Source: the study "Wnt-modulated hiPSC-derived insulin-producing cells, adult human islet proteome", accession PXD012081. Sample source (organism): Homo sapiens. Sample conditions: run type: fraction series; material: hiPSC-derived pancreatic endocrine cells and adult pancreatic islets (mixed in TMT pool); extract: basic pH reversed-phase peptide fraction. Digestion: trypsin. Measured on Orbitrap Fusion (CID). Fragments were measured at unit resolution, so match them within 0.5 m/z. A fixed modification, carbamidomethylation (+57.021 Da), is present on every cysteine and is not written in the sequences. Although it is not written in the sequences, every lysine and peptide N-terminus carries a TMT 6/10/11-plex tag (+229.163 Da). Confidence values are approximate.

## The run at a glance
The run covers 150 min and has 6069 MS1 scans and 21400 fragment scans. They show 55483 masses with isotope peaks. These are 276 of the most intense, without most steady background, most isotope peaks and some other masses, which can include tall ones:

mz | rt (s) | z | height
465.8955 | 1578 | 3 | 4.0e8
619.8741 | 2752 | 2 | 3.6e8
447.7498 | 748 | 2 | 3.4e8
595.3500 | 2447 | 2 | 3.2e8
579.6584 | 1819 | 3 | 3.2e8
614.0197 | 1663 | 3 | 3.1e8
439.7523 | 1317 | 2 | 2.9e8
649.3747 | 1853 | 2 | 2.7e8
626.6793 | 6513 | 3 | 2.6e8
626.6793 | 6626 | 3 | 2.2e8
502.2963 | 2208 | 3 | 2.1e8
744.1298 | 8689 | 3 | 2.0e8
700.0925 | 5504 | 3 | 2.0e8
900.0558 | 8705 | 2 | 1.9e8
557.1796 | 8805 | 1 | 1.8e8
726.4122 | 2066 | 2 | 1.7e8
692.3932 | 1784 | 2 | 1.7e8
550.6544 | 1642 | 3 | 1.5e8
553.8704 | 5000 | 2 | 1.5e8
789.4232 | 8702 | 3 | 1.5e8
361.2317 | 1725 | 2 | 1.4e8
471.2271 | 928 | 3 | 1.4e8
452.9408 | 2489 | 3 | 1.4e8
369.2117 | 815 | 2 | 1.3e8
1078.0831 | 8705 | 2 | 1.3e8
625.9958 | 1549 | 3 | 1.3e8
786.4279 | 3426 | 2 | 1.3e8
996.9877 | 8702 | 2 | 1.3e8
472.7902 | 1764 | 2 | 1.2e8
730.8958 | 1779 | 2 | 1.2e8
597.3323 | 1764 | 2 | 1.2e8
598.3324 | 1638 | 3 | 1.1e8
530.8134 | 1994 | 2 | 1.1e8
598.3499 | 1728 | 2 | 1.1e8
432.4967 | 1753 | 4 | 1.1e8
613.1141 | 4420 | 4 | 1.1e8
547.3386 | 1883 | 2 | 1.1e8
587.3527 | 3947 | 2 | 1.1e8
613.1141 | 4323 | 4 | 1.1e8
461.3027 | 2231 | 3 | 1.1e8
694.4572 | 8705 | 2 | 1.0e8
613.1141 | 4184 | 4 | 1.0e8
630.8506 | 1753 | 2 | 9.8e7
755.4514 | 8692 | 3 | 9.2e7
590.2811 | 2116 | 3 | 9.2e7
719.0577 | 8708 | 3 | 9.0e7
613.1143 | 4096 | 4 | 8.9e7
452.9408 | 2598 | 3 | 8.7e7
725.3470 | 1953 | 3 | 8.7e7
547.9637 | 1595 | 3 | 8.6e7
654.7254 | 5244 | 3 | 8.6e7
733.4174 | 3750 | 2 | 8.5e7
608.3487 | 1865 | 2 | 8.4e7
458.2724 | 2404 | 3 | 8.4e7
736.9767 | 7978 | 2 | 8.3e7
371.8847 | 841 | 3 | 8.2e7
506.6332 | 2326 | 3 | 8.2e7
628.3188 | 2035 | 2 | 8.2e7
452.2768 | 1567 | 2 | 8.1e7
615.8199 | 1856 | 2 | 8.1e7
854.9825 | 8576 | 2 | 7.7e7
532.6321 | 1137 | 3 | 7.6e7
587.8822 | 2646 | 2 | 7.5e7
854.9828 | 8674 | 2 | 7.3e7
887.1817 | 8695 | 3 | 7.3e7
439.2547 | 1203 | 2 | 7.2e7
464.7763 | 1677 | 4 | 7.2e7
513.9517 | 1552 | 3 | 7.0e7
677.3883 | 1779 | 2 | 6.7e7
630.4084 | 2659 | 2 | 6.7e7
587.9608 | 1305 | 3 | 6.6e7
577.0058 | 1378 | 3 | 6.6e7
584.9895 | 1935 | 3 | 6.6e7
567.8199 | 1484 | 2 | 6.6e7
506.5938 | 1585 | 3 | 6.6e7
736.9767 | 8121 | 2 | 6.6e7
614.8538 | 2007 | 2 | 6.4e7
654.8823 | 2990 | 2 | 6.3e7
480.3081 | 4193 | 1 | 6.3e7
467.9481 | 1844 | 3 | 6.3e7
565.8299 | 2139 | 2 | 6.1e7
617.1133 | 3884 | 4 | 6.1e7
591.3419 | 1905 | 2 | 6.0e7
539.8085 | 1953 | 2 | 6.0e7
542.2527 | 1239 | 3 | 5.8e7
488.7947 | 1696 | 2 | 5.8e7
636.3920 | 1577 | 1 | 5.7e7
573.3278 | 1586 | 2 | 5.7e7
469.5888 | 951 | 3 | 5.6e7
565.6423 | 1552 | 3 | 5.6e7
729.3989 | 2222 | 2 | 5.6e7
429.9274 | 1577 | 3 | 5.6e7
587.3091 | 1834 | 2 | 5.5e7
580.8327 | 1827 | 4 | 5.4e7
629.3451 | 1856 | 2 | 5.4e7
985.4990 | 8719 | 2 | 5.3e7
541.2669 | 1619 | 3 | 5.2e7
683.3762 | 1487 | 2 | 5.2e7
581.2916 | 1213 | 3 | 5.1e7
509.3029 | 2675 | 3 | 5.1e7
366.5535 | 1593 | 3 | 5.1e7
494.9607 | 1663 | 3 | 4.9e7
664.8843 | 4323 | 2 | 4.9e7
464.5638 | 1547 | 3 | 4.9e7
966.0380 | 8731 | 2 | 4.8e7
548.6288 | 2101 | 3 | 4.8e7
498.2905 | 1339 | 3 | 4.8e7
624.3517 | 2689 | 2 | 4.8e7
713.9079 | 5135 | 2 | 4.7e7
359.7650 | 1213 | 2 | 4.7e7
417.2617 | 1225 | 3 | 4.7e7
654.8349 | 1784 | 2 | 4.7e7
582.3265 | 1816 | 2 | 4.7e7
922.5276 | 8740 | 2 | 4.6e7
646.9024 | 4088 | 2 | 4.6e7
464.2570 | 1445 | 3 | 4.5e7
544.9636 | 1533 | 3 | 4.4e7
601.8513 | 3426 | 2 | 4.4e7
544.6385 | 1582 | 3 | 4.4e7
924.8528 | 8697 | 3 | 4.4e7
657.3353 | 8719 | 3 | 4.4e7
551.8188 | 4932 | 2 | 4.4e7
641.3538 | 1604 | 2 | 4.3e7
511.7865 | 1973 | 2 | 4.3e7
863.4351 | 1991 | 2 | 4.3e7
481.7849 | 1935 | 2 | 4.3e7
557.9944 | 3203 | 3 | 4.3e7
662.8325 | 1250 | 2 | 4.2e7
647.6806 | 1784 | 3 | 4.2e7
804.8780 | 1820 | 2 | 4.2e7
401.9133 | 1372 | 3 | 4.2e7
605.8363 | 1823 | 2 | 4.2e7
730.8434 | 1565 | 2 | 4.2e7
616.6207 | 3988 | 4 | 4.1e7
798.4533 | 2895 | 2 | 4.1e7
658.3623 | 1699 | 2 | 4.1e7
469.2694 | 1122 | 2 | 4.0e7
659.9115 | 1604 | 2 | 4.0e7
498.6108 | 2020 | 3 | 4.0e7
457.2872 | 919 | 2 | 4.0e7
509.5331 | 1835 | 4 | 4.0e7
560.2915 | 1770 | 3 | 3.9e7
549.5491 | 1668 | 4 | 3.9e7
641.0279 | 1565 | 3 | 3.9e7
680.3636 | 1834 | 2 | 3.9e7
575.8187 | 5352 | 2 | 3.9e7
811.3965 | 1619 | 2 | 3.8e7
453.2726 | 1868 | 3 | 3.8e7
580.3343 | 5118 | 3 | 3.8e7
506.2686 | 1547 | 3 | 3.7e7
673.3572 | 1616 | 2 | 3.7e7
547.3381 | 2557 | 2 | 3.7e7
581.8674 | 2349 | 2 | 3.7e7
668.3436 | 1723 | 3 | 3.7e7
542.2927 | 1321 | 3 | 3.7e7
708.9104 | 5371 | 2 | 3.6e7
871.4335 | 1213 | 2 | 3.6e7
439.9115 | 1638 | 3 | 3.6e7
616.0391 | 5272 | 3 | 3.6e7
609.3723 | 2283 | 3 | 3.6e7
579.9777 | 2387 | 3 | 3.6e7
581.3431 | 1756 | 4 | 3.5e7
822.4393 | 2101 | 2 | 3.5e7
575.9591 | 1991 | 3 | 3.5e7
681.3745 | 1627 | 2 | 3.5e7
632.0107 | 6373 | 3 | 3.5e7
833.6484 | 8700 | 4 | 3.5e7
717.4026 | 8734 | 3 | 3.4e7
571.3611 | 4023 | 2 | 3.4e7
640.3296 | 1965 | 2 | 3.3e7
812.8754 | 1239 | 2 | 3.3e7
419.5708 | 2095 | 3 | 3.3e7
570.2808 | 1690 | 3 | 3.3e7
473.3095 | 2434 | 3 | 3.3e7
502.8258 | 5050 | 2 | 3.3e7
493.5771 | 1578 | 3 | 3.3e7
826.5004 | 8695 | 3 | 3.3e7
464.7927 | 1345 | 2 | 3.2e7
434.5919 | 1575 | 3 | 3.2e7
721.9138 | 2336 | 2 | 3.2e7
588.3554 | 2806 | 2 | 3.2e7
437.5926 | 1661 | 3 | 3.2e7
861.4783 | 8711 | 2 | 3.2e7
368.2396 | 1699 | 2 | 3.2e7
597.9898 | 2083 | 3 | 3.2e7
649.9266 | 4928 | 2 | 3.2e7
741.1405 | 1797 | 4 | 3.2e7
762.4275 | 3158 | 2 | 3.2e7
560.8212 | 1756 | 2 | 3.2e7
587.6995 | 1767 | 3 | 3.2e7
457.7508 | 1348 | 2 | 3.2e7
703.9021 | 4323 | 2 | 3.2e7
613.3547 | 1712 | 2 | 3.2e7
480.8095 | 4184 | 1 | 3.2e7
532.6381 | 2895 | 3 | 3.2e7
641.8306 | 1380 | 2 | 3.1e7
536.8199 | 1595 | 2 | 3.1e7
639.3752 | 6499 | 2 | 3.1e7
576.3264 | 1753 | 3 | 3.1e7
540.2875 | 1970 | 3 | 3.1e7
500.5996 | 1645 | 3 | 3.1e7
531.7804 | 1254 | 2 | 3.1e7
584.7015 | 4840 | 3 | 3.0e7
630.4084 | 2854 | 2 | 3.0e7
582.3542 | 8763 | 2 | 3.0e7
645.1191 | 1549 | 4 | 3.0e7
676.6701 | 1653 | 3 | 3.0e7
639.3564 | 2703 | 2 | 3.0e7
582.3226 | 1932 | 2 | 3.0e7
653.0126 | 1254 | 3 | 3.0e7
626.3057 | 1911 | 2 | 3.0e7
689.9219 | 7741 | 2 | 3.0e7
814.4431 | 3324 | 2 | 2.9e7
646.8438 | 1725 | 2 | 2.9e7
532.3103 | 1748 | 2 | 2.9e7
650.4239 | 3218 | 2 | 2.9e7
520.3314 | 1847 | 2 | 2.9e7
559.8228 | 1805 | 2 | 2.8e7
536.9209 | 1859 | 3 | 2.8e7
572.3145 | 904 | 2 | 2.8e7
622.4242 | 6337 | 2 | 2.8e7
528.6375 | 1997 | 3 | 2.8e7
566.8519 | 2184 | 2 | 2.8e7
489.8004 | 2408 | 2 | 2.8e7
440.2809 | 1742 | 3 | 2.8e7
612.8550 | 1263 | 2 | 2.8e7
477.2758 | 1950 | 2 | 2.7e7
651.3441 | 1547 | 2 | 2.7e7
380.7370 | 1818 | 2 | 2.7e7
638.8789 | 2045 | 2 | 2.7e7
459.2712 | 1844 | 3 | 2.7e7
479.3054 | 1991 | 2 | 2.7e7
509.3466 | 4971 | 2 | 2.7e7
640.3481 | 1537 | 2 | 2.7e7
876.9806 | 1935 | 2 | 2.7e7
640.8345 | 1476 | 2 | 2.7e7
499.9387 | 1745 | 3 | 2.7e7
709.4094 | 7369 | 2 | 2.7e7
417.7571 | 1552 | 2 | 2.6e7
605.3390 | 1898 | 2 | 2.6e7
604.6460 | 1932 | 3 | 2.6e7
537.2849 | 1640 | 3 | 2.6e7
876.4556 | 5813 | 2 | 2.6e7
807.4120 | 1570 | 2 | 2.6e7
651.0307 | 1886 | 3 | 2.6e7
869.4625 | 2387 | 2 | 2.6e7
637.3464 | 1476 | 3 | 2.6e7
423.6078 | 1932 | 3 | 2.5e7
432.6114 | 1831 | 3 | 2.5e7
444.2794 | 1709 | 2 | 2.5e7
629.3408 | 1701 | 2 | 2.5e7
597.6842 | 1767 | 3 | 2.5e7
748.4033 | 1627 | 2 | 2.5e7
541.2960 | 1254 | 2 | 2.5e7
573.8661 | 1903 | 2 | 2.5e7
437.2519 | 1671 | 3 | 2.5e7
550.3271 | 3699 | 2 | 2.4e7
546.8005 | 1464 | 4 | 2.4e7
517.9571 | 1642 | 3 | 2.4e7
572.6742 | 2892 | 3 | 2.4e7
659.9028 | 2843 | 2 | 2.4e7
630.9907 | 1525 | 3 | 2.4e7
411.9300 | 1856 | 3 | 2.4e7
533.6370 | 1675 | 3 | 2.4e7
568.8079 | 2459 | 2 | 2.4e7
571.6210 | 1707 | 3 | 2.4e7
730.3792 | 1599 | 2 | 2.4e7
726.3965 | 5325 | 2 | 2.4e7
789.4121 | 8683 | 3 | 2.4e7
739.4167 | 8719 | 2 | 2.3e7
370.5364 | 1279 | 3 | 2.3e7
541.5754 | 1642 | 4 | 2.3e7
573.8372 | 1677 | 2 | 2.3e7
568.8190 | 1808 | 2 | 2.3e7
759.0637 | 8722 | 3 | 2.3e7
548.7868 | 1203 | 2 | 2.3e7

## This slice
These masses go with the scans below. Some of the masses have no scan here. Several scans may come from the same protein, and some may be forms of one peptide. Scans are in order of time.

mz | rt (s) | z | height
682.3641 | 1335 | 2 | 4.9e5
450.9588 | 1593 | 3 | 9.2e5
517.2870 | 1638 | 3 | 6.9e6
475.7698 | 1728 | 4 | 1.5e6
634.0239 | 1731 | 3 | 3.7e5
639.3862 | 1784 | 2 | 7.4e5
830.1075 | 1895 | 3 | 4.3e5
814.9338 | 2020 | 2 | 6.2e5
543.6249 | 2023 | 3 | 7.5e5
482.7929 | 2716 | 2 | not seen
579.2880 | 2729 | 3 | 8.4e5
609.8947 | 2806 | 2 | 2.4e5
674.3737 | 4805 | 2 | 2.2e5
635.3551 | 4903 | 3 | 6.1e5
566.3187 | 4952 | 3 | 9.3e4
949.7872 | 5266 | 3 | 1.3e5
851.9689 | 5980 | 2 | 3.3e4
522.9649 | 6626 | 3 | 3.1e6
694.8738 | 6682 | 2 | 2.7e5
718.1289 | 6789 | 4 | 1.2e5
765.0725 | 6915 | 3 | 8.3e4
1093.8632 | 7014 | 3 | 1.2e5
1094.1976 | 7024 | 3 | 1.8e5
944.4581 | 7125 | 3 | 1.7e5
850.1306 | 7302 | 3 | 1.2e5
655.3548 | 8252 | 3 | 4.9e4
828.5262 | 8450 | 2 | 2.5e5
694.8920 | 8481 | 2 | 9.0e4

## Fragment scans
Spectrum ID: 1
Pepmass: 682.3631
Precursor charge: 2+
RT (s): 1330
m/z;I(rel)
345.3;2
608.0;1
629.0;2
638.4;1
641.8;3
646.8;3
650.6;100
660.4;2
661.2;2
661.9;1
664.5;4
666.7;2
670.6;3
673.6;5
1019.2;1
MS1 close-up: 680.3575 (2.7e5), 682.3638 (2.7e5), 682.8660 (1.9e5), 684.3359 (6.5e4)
Ranked matches:
1) M(+15.99)SQQVAELGR (60%)
Marked peaks: parent-H2O++ at 673.6

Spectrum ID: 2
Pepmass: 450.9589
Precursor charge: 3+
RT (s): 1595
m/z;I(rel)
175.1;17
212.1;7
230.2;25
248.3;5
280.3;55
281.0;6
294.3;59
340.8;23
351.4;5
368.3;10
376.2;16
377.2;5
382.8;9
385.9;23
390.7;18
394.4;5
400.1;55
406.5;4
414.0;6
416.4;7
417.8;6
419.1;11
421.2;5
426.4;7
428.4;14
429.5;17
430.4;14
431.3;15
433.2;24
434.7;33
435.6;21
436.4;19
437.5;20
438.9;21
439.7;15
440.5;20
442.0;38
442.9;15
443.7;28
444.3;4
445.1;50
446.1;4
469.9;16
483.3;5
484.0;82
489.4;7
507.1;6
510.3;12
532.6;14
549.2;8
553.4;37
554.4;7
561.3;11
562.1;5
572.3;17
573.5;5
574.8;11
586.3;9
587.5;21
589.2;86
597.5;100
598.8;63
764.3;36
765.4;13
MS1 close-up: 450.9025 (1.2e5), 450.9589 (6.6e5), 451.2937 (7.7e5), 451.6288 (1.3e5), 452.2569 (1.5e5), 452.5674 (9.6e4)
Ranked matches:
1) KPNPAPLR (95%)
Marked peaks: y1 at 175.1, b1++ at 294.3, y3-NH3 at 368.3, y7++ at 382.8, b3++ at 400.1, parent-H2O+++ at 445.1, b5++ at 484.0, b6++ at 532.6, y5 at 553.4, y5 13C at 554.4, b1 at 587.5, b7++ at 589.2, y7 at 764.3, y7 13C at 765.4

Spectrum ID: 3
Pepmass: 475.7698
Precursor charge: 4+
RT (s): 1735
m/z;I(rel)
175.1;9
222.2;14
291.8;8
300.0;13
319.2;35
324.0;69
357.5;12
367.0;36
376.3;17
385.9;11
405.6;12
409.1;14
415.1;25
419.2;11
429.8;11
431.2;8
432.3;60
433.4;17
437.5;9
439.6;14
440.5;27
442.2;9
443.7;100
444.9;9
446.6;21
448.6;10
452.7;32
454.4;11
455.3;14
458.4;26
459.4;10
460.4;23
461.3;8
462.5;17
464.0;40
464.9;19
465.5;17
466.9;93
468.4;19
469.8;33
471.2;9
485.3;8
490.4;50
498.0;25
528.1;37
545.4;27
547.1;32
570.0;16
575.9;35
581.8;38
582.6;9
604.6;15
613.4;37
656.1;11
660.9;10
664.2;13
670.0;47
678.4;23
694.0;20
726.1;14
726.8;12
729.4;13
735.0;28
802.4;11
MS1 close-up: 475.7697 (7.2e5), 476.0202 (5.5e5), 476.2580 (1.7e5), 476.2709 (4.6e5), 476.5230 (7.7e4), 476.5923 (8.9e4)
Ranked matches:
1) GRAPSRDEGSLLLGSR (99%)
Marked peaks: y1 at 175.1, b2++ at 222.2, y3 at 319.2, b8+++ at 367.0, y4 at 432.3, y4 13C at 433.4, b11+++ at 452.7, b7++ at 485.3, b12+++ at 490.4, b13+++ at 528.1, y5 at 545.4, b14+++ at 547.1, b11++ at 678.4, y13++ at 694.0, y14++ at 729.4, b12++ at 735.0, y8 at 802.4

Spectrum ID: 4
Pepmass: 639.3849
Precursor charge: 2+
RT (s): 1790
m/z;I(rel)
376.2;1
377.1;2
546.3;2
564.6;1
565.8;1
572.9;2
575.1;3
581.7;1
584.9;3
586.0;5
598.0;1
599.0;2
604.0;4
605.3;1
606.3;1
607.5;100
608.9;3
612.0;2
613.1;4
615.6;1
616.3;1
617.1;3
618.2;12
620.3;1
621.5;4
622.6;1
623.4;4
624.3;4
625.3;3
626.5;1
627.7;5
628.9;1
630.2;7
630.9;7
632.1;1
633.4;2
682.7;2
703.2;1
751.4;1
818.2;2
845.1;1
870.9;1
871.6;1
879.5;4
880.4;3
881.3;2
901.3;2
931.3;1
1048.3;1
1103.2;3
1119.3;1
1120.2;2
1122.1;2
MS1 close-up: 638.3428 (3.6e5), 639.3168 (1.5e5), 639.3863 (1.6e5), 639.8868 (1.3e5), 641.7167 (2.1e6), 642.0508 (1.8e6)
Ranked matches:
1) M(+15.99)VQQLGK (65%)
Marked peaks: none made

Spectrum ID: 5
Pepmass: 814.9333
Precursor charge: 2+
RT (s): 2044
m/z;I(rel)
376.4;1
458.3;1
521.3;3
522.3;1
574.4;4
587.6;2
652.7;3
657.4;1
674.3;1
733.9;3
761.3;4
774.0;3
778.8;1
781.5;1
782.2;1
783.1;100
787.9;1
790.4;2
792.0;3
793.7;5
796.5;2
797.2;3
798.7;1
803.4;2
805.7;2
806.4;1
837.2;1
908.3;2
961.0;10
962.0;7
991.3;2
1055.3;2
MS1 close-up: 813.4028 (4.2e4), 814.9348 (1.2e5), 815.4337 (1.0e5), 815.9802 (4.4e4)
Ranked matches:
1) VEESYAM(+15.99)PTK (90%)
Marked peaks: y3 at 574.4, parent-H2O++ at 805.7, b6 at 908.3, b7 at 1055.3

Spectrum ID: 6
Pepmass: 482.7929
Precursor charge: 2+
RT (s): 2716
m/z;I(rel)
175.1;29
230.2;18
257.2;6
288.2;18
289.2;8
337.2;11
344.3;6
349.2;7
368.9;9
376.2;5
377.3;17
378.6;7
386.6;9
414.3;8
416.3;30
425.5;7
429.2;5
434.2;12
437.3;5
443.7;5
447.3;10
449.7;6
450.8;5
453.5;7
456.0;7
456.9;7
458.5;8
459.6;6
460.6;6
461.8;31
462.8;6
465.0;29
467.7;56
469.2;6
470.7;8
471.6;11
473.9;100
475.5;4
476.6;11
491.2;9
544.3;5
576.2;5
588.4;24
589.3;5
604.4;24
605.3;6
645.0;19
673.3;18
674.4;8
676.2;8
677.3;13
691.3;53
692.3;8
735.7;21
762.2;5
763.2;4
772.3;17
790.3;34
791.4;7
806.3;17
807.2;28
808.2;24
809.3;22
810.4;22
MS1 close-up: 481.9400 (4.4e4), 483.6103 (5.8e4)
Ranked matches:
1) FGGISVR (98%)
Marked peaks: y1 at 175.1, a1 at 349.2, b1 at 377.3, b2-H2O at 416.3, b2 at 434.2, parent-H2O++ at 473.9, b3 at 491.2, y6 at 588.4, y6 13C at 589.3, b4 at 604.4, b4 13C at 605.3, b5-H2O at 673.3, b5-H2O 13C at 674.4, b5 at 691.3, b5 13C at 692.3, b6-H2O at 772.3, b6 at 790.3, b6 13C at 791.4

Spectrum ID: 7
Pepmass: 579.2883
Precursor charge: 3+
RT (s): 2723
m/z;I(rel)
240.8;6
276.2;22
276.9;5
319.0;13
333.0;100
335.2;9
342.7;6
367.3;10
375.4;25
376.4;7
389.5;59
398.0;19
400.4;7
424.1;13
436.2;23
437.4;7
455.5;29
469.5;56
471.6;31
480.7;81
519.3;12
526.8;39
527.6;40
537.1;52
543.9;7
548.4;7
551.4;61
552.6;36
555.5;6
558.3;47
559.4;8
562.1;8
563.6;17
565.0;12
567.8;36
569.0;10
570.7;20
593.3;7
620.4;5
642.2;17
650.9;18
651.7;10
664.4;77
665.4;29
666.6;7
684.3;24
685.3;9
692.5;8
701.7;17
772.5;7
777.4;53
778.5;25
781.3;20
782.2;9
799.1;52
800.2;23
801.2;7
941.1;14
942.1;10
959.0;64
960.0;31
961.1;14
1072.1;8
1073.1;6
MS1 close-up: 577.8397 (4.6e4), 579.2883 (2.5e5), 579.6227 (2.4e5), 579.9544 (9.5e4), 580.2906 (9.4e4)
Ranked matches:
1) HLALLCDTM(+15.99)TCR (99%)
Marked peaks: b2++ at 240.8, b3++ at 276.2, b4++ at 333.0, y2 at 335.2, y5++ at 342.7, b1 at 367.3, b5++ at 389.5, y6++ at 400.4, y3 at 436.2, y3 13C at 437.4, b6++ at 469.5, b7++ at 526.8, y8++ at 537.1, b3 at 551.4, y9++ at 593.3, b9++ at 650.9, b4 at 664.4, b4 13C at 665.4, y5 at 684.3, b10-H2O++ at 692.5, b10++ at 701.7, b11-H2O++ at 772.5, b5 at 777.4, b5 13C at 778.5, b11++ or y6-H2O at 781.3, y6 at 799.1, y6 13C at 800.2

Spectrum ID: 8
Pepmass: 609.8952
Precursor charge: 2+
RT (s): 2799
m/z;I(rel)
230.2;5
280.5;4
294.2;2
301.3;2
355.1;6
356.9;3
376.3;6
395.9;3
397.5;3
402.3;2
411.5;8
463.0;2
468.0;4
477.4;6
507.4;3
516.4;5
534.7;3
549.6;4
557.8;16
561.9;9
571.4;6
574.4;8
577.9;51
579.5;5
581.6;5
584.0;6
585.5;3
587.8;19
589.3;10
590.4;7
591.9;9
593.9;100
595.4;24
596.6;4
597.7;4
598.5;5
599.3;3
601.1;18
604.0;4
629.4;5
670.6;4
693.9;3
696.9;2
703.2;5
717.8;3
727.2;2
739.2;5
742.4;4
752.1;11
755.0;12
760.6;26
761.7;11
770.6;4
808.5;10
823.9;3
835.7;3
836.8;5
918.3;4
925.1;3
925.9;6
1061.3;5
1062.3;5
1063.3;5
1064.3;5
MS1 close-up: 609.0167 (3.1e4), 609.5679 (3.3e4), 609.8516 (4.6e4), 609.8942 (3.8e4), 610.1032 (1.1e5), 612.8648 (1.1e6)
Ranked matches:
1) ATNLITK (90%)
Marked peaks: b1 at 301.3, y1 at 376.3, b2 at 402.3, y2 at 477.4, b3 at 516.4, parent-H2O++ at 601.1, b4 at 629.4, b5 at 742.4

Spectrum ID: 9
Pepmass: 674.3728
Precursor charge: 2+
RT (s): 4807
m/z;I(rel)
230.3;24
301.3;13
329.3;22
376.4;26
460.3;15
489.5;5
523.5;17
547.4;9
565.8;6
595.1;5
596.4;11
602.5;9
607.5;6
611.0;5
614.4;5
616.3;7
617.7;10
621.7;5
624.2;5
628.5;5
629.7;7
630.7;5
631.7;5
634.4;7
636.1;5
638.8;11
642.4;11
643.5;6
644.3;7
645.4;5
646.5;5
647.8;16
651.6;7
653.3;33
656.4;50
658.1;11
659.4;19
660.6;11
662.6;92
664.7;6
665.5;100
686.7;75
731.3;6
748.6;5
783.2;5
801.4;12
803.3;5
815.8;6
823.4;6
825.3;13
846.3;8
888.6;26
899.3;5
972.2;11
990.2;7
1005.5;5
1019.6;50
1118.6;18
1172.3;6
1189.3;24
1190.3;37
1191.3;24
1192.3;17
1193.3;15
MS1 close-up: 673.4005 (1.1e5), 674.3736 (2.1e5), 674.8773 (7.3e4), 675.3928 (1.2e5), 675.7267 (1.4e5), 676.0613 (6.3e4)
Ranked matches:
1) VMSDYFK (99%)
Marked peaks: a1 at 301.3, b1 at 329.3, y1 at 376.4, b2 at 460.3, y2 at 523.5, b3 at 547.4, a4 at 634.4, b4-H2O at 644.3, b4 at 662.6, parent-H2O++ at 665.5, y3 at 686.7, y4 at 801.4, b5 at 825.3, y5 at 888.6, y6 at 1019.6

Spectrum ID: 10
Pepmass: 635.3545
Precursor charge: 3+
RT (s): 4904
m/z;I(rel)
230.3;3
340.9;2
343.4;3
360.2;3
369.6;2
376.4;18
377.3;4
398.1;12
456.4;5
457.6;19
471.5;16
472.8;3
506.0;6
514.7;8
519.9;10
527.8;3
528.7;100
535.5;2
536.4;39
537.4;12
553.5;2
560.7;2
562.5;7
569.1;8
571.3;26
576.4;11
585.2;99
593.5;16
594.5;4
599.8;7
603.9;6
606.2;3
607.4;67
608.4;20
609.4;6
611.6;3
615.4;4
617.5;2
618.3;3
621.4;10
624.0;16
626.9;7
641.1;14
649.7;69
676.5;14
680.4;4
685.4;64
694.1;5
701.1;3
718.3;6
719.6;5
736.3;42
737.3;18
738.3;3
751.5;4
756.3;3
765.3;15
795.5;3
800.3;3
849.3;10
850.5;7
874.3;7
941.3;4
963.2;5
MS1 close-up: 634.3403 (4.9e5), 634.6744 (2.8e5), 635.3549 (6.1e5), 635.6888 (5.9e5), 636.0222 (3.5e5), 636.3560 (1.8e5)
Ranked matches:
1) IIHSGGFNLEACK (99%)
Marked peaks: b1 at 343.4, y1 at 376.4, y1 13C at 377.3, b6++ at 398.1, b2 at 456.4, b7++ at 471.5, b8++ at 528.7, y2 at 536.4, y2 13C at 537.4, b9++ at 585.2, b3 at 593.5, b3 13C at 594.5, y3 at 607.4, y3 13C at 608.4, b10++ at 649.7, b4 at 680.4, y4 at 736.3, b12++ at 765.3, y5 at 849.3

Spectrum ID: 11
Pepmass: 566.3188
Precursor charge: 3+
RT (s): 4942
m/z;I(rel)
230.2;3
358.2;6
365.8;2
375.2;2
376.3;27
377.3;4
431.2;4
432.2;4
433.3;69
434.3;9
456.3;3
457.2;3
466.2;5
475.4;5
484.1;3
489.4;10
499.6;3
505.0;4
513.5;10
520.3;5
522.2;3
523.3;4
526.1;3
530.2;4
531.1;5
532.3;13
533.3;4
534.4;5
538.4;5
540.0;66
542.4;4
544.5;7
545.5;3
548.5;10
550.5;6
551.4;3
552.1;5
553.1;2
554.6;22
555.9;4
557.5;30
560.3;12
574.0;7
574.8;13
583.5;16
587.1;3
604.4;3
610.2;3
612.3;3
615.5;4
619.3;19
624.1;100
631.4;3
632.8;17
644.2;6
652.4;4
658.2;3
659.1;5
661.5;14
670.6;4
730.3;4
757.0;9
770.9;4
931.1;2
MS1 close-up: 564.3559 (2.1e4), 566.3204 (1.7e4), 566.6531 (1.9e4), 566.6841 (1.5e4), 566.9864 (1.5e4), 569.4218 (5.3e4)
Ranked matches:
1) QPGFASNFSVGK (99%)
Marked peaks: y1 at 376.3, y1 13C at 377.3, y2 at 433.3, y2 13C at 434.3, y3 at 532.3, y3 13C at 533.3, b8++ at 540.0, parent-H2O+++ at 560.3, b9-H2O++ or b9-NH3++ at 574.8, b9++ at 583.5, y4 at 619.3, b10-H2O++ at 624.1, b10++ at 632.8, b11++ or y11-H2O++ at 661.5, b5 at 730.3

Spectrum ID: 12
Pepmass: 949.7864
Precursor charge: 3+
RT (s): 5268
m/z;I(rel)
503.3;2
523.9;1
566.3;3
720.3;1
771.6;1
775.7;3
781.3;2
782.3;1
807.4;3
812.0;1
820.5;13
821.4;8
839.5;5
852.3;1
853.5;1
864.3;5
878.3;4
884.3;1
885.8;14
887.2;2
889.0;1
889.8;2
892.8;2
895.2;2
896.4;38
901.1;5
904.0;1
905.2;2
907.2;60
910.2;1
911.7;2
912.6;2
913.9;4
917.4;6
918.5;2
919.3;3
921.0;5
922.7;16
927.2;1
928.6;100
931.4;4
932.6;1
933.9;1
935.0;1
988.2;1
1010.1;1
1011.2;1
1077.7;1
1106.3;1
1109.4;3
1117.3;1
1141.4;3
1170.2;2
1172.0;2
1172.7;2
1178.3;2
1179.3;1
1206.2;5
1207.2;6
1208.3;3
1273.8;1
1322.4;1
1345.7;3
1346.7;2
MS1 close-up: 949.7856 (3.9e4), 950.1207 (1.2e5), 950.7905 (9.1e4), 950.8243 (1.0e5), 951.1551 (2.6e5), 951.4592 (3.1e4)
Ranked matches: unassigned

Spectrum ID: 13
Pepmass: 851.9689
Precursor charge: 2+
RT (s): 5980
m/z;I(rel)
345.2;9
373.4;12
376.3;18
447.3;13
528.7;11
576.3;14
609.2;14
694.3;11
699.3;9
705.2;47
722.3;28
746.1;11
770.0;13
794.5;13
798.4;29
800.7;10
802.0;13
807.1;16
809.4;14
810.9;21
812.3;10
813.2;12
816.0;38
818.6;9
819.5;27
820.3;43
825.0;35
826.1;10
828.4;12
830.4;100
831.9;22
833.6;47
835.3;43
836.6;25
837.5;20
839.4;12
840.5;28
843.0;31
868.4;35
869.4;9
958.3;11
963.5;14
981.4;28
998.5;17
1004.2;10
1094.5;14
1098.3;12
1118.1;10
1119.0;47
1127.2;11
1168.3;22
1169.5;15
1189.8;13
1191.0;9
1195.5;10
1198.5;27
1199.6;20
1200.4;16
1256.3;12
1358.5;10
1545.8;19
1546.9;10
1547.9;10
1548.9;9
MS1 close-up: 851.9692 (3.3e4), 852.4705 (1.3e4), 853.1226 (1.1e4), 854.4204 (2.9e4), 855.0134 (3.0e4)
Ranked matches:
1) DYTLLYEEAK (99%)
Marked peaks: b1 at 345.2, y1 at 376.3, y2 at 447.3, y3 at 576.3, b3 at 609.2, a4 at 694.3, y4 at 705.2, b4 at 722.3, b5 at 835.3, parent-H2O++ at 843.0, y5 at 868.4, y5 13C at 869.4, y6-H2O at 963.5, y6 at 981.4, b6 at 998.5, y7 at 1094.5, y8 at 1195.5, y9 at 1358.5

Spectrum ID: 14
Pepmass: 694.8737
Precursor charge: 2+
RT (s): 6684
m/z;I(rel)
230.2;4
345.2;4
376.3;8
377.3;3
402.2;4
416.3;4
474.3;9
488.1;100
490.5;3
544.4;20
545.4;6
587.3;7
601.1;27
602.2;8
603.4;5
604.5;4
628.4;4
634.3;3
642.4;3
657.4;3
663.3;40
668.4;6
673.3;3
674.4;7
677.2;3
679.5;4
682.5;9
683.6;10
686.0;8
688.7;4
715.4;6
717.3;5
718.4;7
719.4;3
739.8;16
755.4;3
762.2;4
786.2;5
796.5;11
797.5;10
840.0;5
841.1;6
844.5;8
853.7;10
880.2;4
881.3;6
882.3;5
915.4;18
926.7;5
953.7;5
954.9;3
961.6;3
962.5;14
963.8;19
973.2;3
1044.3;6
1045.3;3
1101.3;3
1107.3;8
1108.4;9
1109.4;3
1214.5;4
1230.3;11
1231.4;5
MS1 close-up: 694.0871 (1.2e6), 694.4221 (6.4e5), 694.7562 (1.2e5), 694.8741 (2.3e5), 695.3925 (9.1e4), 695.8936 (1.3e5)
Ranked matches:
1) DAEGIAEWLR (90%)
Marked peaks: b1 at 345.2, b2 at 416.3, y3 at 474.3, y5-NH3 at 657.4, y5 at 674.4, parent-H2O++ at 686.0, b5 at 715.4, y7 at 844.5, b7 at 915.4, b9 at 1214.5

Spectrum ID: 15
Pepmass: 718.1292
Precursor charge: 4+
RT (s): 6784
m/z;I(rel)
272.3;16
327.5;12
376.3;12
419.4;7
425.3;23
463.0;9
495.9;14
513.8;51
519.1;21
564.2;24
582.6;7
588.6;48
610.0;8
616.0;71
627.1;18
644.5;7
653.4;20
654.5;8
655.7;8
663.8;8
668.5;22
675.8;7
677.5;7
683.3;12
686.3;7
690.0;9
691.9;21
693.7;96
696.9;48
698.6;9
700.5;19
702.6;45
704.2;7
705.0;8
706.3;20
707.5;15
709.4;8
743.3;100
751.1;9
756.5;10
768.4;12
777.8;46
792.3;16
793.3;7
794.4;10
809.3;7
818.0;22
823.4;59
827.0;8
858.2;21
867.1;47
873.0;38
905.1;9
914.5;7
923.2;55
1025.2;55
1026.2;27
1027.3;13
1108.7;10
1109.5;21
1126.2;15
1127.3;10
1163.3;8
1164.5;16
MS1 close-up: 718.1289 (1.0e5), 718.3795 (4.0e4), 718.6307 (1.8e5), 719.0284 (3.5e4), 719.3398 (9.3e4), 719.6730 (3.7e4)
Ranked matches:
1) KSPSPGYPLVCVTPCDPHFPR (99%)
Marked peaks: b7++ at 588.6, y5 at 653.4, y5 13C at 654.5, y11++ or b9++ at 693.7, y18+++ at 700.5, y6-NH3 at 751.1, y6 at 768.4, b11++ at 823.4, b4 at 858.2, b13++ at 923.2, y8 at 1025.2, y8 13C at 1026.2, y9 at 1126.2, y9 13C at 1127.3

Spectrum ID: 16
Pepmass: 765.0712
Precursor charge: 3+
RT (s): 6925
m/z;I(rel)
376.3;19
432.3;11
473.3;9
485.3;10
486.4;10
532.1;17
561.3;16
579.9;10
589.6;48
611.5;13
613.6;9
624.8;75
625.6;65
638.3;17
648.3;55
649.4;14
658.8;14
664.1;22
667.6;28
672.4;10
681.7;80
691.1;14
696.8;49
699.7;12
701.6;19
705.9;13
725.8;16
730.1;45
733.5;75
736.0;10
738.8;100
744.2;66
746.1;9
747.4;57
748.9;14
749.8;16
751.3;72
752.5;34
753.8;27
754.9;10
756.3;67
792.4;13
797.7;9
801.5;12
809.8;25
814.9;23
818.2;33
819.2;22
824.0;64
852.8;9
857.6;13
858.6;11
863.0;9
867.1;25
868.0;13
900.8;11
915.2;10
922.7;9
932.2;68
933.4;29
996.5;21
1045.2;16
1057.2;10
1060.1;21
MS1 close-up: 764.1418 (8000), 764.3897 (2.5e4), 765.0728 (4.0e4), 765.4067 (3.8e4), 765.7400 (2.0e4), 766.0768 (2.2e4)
Ranked matches:
1) AHSLLPVDDAINGLSEEQR (99%)
Marked peaks: b5++ at 376.3, y4 at 561.3, b9++ at 589.6, b10++ at 624.8, b4 at 638.3, y5 at 648.3, y5 13C at 649.4, b11++ at 681.7, b12++ at 738.8, b5 at 751.3, y7 at 818.2, y7 13C at 819.2, b15++ at 867.1, y8 at 932.2, y8 13C at 933.4, b18++ at 1060.1

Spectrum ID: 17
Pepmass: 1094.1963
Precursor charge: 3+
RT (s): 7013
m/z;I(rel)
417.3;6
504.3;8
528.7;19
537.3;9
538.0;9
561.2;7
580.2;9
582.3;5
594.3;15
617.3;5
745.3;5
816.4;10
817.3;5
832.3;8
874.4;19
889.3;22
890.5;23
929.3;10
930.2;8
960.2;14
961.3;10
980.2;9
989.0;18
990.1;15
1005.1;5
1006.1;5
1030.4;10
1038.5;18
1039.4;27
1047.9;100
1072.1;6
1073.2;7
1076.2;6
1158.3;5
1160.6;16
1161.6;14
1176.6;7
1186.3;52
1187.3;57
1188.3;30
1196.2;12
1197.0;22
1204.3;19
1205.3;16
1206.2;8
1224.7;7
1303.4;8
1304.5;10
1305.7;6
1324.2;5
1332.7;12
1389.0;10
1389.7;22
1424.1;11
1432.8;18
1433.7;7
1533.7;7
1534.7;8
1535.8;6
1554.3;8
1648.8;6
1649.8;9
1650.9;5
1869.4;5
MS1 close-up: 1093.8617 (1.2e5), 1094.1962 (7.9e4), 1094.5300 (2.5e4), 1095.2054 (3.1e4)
Ranked matches:
1) SGAHSFISGLPQGYDTEVDEAGSQLSGGQR via the M+1 peak (70%)
2) SGAHSFISGLPQGYDTEVDEAGSQ(+0.98)LSGGQR (15%)
Marked peaks, taking the likeliest candidate: y5 at 504.3, b9++ at 537.3, b4 at 582.3, y6 at 617.3, y7 at 745.3, y8 at 832.3, b15++ at 874.4, y9 at 889.3, b7 at 929.3, y10 at 960.2, y10 13C at 961.3, b17-NH3++ or b17-H2O++ at 980.2, b17++ at 989.0, b18++ or y20-H2O++ at 1038.5, y20++ at 1047.9, b9 at 1073.2, b20++ at 1160.6, b10 at 1186.3, b21++ at 1196.2, y12 at 1204.3, y12 13C at 1205.3, b22++ at 1224.7, y13 at 1303.4, b25++ at 1389.0, y15 at 1533.7, y15 13C at 1534.7

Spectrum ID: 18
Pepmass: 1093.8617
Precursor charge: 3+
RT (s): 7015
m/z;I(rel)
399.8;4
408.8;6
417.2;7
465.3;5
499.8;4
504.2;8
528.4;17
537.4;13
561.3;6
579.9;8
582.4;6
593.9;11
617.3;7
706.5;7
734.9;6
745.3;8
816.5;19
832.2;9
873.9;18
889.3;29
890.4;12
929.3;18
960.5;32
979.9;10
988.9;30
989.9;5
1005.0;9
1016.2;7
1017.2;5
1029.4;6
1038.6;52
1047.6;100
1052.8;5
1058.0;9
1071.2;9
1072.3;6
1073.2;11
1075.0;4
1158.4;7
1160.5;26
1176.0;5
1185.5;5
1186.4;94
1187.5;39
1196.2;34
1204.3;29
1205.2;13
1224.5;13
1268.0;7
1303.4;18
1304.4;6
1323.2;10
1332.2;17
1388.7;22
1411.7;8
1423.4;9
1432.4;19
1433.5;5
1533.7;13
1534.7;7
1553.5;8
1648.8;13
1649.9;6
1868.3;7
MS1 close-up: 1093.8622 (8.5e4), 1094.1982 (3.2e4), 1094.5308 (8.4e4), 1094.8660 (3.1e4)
Ranked matches:
1) SGAHSFISGLPQGYDTEVDEAGSQLSGGQR (99%)
Marked peaks: b6++ at 408.8, b7++ at 465.3, y5 at 504.2, b9++ at 537.4, b10++ at 593.9, y6 at 617.3, b12++ at 706.5, b13++ at 734.9, y7 at 745.3, y8 at 832.2, b15++ at 873.9, y9 at 889.3, y9 13C at 890.4, b7 at 929.3, y10 at 960.5, b17-H2O++ at 979.9, b17++ at 988.9, b8 at 1016.2, b8 13C at 1017.2, b18-H2O++ at 1029.4, b18++ at 1038.6, y20++ at 1047.6, b9 at 1073.2, a10 at 1158.4, b20++ at 1160.5, y23++ at 1176.0, b10 at 1186.4, b10 13C at 1187.5, b21++ at 1196.2, y12 at 1204.3, y12 13C at 1205.2, b22++ at 1224.5, b23++ at 1268.0, y13 at 1303.4, y13 13C at 1304.4, b24-H2O++ at 1323.2, b24++ at 1332.2, b25++ at 1388.7, b12 at 1411.7, b26-H2O++ or b26-NH3++ at 1423.4, y14 at 1432.4, y14 13C at 1433.5, y15 at 1533.7, y15 13C at 1534.7, y16 at 1648.8, y16 13C at 1649.9

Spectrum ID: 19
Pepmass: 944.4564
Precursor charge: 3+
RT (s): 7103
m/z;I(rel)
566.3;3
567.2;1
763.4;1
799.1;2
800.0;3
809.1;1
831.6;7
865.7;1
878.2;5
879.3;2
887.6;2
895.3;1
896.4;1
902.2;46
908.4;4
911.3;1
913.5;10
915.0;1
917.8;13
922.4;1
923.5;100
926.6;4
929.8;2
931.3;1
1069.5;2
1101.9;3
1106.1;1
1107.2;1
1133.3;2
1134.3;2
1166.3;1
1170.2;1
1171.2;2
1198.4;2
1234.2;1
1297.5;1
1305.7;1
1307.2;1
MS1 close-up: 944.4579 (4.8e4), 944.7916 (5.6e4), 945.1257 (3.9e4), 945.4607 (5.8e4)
Ranked matches:
1) AAGLATM(+15.99)ISTMRPDIDNM(+15.99)DEYVR (30%)
2) AAGLATM(+15.99)ISTM(+15.99)RPDIDNMDEYVR (15%)
3) AAGLATMISTM(+15.99)RPDIDNM(+15.99)DEYVR (10%)
These differ only in where the modification sits.
Marked peaks, taking the likeliest candidate: y4 at 566.3, y4 13C at 567.2, b14++ at 831.6, b19++ at 1133.3

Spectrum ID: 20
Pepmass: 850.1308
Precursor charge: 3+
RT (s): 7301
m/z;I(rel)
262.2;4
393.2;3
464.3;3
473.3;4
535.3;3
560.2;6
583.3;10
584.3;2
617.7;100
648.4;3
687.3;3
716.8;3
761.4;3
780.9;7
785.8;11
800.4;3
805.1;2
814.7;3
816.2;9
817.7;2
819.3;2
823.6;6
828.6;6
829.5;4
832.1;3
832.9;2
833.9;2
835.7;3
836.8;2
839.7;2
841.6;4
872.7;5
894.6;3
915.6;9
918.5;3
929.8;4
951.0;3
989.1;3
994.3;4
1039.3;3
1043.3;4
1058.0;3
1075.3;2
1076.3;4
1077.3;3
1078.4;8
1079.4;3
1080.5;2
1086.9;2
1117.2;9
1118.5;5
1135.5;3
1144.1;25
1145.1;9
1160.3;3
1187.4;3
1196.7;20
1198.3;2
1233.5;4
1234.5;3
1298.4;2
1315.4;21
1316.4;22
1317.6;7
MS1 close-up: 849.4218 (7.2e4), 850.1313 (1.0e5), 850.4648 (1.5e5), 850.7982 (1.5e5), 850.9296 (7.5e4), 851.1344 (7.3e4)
Ranked matches:
1) YAALLKDPTQALNEQGDSR (99%)
Marked peaks: b7++ at 617.7, b4 at 648.4, b5 at 761.4, y7 at 805.1, b11++ at 816.2, y15++ at 951.0, b15++ at 1058.0, y18++ at 1078.4, y10 at 1117.2, b6 at 1118.5, b17++ at 1144.1, b18++ at 1187.4, b7 at 1233.5, b7 13C at 1234.5, y12 at 1315.4

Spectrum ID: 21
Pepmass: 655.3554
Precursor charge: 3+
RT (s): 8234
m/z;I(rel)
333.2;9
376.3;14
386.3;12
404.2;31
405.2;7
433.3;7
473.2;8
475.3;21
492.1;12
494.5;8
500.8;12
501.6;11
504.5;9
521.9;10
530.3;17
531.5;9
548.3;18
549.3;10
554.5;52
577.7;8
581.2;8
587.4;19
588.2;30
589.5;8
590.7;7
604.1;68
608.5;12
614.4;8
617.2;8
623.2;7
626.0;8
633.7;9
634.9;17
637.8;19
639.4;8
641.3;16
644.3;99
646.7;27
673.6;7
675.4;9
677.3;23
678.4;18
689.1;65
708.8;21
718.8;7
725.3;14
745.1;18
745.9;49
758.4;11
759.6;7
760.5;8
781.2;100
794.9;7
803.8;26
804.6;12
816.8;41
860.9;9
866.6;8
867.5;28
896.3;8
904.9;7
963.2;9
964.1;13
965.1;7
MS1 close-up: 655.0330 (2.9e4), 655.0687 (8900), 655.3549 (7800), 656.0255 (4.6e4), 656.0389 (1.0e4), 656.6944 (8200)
Ranked matches:
1) M(+15.99)GFPTEQAVVALAATGR (99%)
Marked peaks: y3 at 333.2, y4 at 404.2, y4 13C at 405.2, y5 at 475.3, b8++ at 554.5, b3 at 581.2, y6 at 588.2, b9++ at 604.1, y13++ or b10-H2O++ at 644.3, b11++ at 689.1, y8 at 758.4, y8 13C at 759.6, b13++ at 781.2, b14++ at 816.8

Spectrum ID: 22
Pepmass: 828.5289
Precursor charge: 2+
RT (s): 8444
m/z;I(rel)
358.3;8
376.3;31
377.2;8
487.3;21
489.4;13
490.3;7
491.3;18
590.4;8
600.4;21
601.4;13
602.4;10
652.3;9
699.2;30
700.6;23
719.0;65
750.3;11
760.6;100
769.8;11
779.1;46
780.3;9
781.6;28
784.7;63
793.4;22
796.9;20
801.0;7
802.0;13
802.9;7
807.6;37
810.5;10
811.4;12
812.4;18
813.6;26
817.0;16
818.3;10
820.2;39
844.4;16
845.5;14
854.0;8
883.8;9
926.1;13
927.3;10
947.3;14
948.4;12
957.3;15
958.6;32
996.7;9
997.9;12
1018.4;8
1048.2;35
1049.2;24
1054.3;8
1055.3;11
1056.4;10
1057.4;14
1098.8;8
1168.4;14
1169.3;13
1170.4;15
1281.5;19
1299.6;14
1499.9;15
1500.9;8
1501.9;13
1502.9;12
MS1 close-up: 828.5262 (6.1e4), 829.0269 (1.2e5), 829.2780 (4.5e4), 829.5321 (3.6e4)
Ranked matches:
1) QELVLNQLIK (99%)
Marked peaks: y1 at 376.3, y1 13C at 377.2, b2 at 487.3, y2 at 489.4, b3 at 600.4, b4 at 699.2, b5 at 812.4, y5 at 844.4, y6 at 957.3

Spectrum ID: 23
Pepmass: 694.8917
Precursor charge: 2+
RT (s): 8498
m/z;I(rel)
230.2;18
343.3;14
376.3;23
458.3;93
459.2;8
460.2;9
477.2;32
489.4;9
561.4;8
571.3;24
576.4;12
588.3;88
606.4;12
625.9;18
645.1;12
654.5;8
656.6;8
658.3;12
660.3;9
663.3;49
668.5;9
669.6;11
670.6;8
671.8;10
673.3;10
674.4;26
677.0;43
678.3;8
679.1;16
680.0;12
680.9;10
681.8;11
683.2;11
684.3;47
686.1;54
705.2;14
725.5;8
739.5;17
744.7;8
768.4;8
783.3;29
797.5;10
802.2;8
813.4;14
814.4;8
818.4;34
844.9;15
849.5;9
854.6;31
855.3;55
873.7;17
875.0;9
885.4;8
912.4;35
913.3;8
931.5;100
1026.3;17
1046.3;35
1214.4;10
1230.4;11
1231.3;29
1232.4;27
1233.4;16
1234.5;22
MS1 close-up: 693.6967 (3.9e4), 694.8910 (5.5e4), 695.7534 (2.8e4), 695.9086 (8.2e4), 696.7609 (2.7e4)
Ranked matches:
1) LDLLVENMGR (80%)
2) LDILVENMGR (15%)
Leucine and isoleucine cannot be told apart here.
Marked peaks, taking the likeliest candidate: b1 at 343.3, b2 at 458.3, b2 13C at 459.2, y4-NH3 at 460.2, y4 at 477.2, b3 at 571.3, y5 at 606.4, b4 at 684.3, parent-H2O++ at 686.1, y6 at 705.2, b5 at 783.3, y7 at 818.4, b6 at 912.4, b6 13C at 913.3, y8 at 931.5, b7 at 1026.3, y9 at 1046.3

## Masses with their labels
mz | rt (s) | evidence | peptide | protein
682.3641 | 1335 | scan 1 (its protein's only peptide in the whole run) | M(+15.99)SQQVAELGR (uncertain) | SYNE1, if the peptide is right (rests on one peptide)
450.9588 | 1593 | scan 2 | KPNPAPLR | TDRD7
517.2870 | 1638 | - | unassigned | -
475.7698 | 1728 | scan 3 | GRAPSRDEGSLLLGSR | LRRC41
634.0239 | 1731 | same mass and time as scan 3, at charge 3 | GRAPSRDEGSLLLGSR | LRRC41
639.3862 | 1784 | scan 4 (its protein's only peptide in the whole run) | M(+15.99)VQQLGK (uncertain) | ABCC4, if the peptide is right (rests on one peptide)
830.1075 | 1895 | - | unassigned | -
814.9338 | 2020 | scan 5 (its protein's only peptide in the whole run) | VEESYAM(+15.99)PTK | MRPL48 (rests on one peptide)
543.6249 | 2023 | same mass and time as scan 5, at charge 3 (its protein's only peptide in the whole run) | VEESYAM(+15.99)PTK | MRPL48 (rests on one peptide)
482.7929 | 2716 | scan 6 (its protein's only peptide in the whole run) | FGGISVR | NUDT6 (rests on one peptide)
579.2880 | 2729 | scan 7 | HLALLCDTM(+15.99)TCR | POLR2A
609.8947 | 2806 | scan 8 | ATNLITK | FRAS1
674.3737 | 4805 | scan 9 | VMSDYFK | COG5
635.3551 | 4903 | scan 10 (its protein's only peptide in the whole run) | IIHSGGFNLEACK | GNAZ (rests on one peptide)
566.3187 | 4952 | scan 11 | QPGFASNFSVGK | TDRD7
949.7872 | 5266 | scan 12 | unassigned | -
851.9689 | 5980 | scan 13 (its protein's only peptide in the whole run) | DYTLLYEEAK | KCTD1 (rests on one peptide)
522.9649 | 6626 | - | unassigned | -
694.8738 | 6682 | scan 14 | DAEGIAEWLR | PDIA2
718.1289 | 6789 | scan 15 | KSPSPGYPLVCVTPCDPHFPR | FRAS1
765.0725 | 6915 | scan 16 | AHSLLPVDDAINGLSEEQR | IVD
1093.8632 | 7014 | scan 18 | SGAHSFISGLPQGYDTEVDEAGSQLSGGQR | TAP1
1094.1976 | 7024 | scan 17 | SGAHSFISGLPQGYDTEVDEAGSQLSGGQR via the M+1 peak (modification uncertain) | TAP1
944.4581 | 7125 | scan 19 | AAGLATM(+15.99)ISTMRPDIDNM(+15.99)DEYVR (only a guess) | SF3B1, if the peptide is right
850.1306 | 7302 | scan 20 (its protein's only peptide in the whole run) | YAALLKDPTQALNEQGDSR | WDFY3 (rests on one peptide)
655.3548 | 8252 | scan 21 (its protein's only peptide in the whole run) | M(+15.99)GFPTEQAVVALAATGR | RHBDD3 (rests on one peptide)
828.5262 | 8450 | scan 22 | QELVLNQLIK | HAUS3
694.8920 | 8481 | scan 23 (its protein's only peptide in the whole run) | LDLLVENMGR (I or L uncertain) | GLB1 (or a close relative) (rests on one peptide)

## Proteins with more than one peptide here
- Scans 2 and 11: 2 peptides of Tudor domain-containing protein 7 (TDRD7, Q8NHU6). These scans cover residues 125-144 of its 1098 residues.
- Scans 8 and 15: 2 peptides of Extracellular matrix organizing protein FRAS1 (FRAS1, Q86XX4). These scans cover residues 2458-2464 and 3184-3204 of its 4008 residues.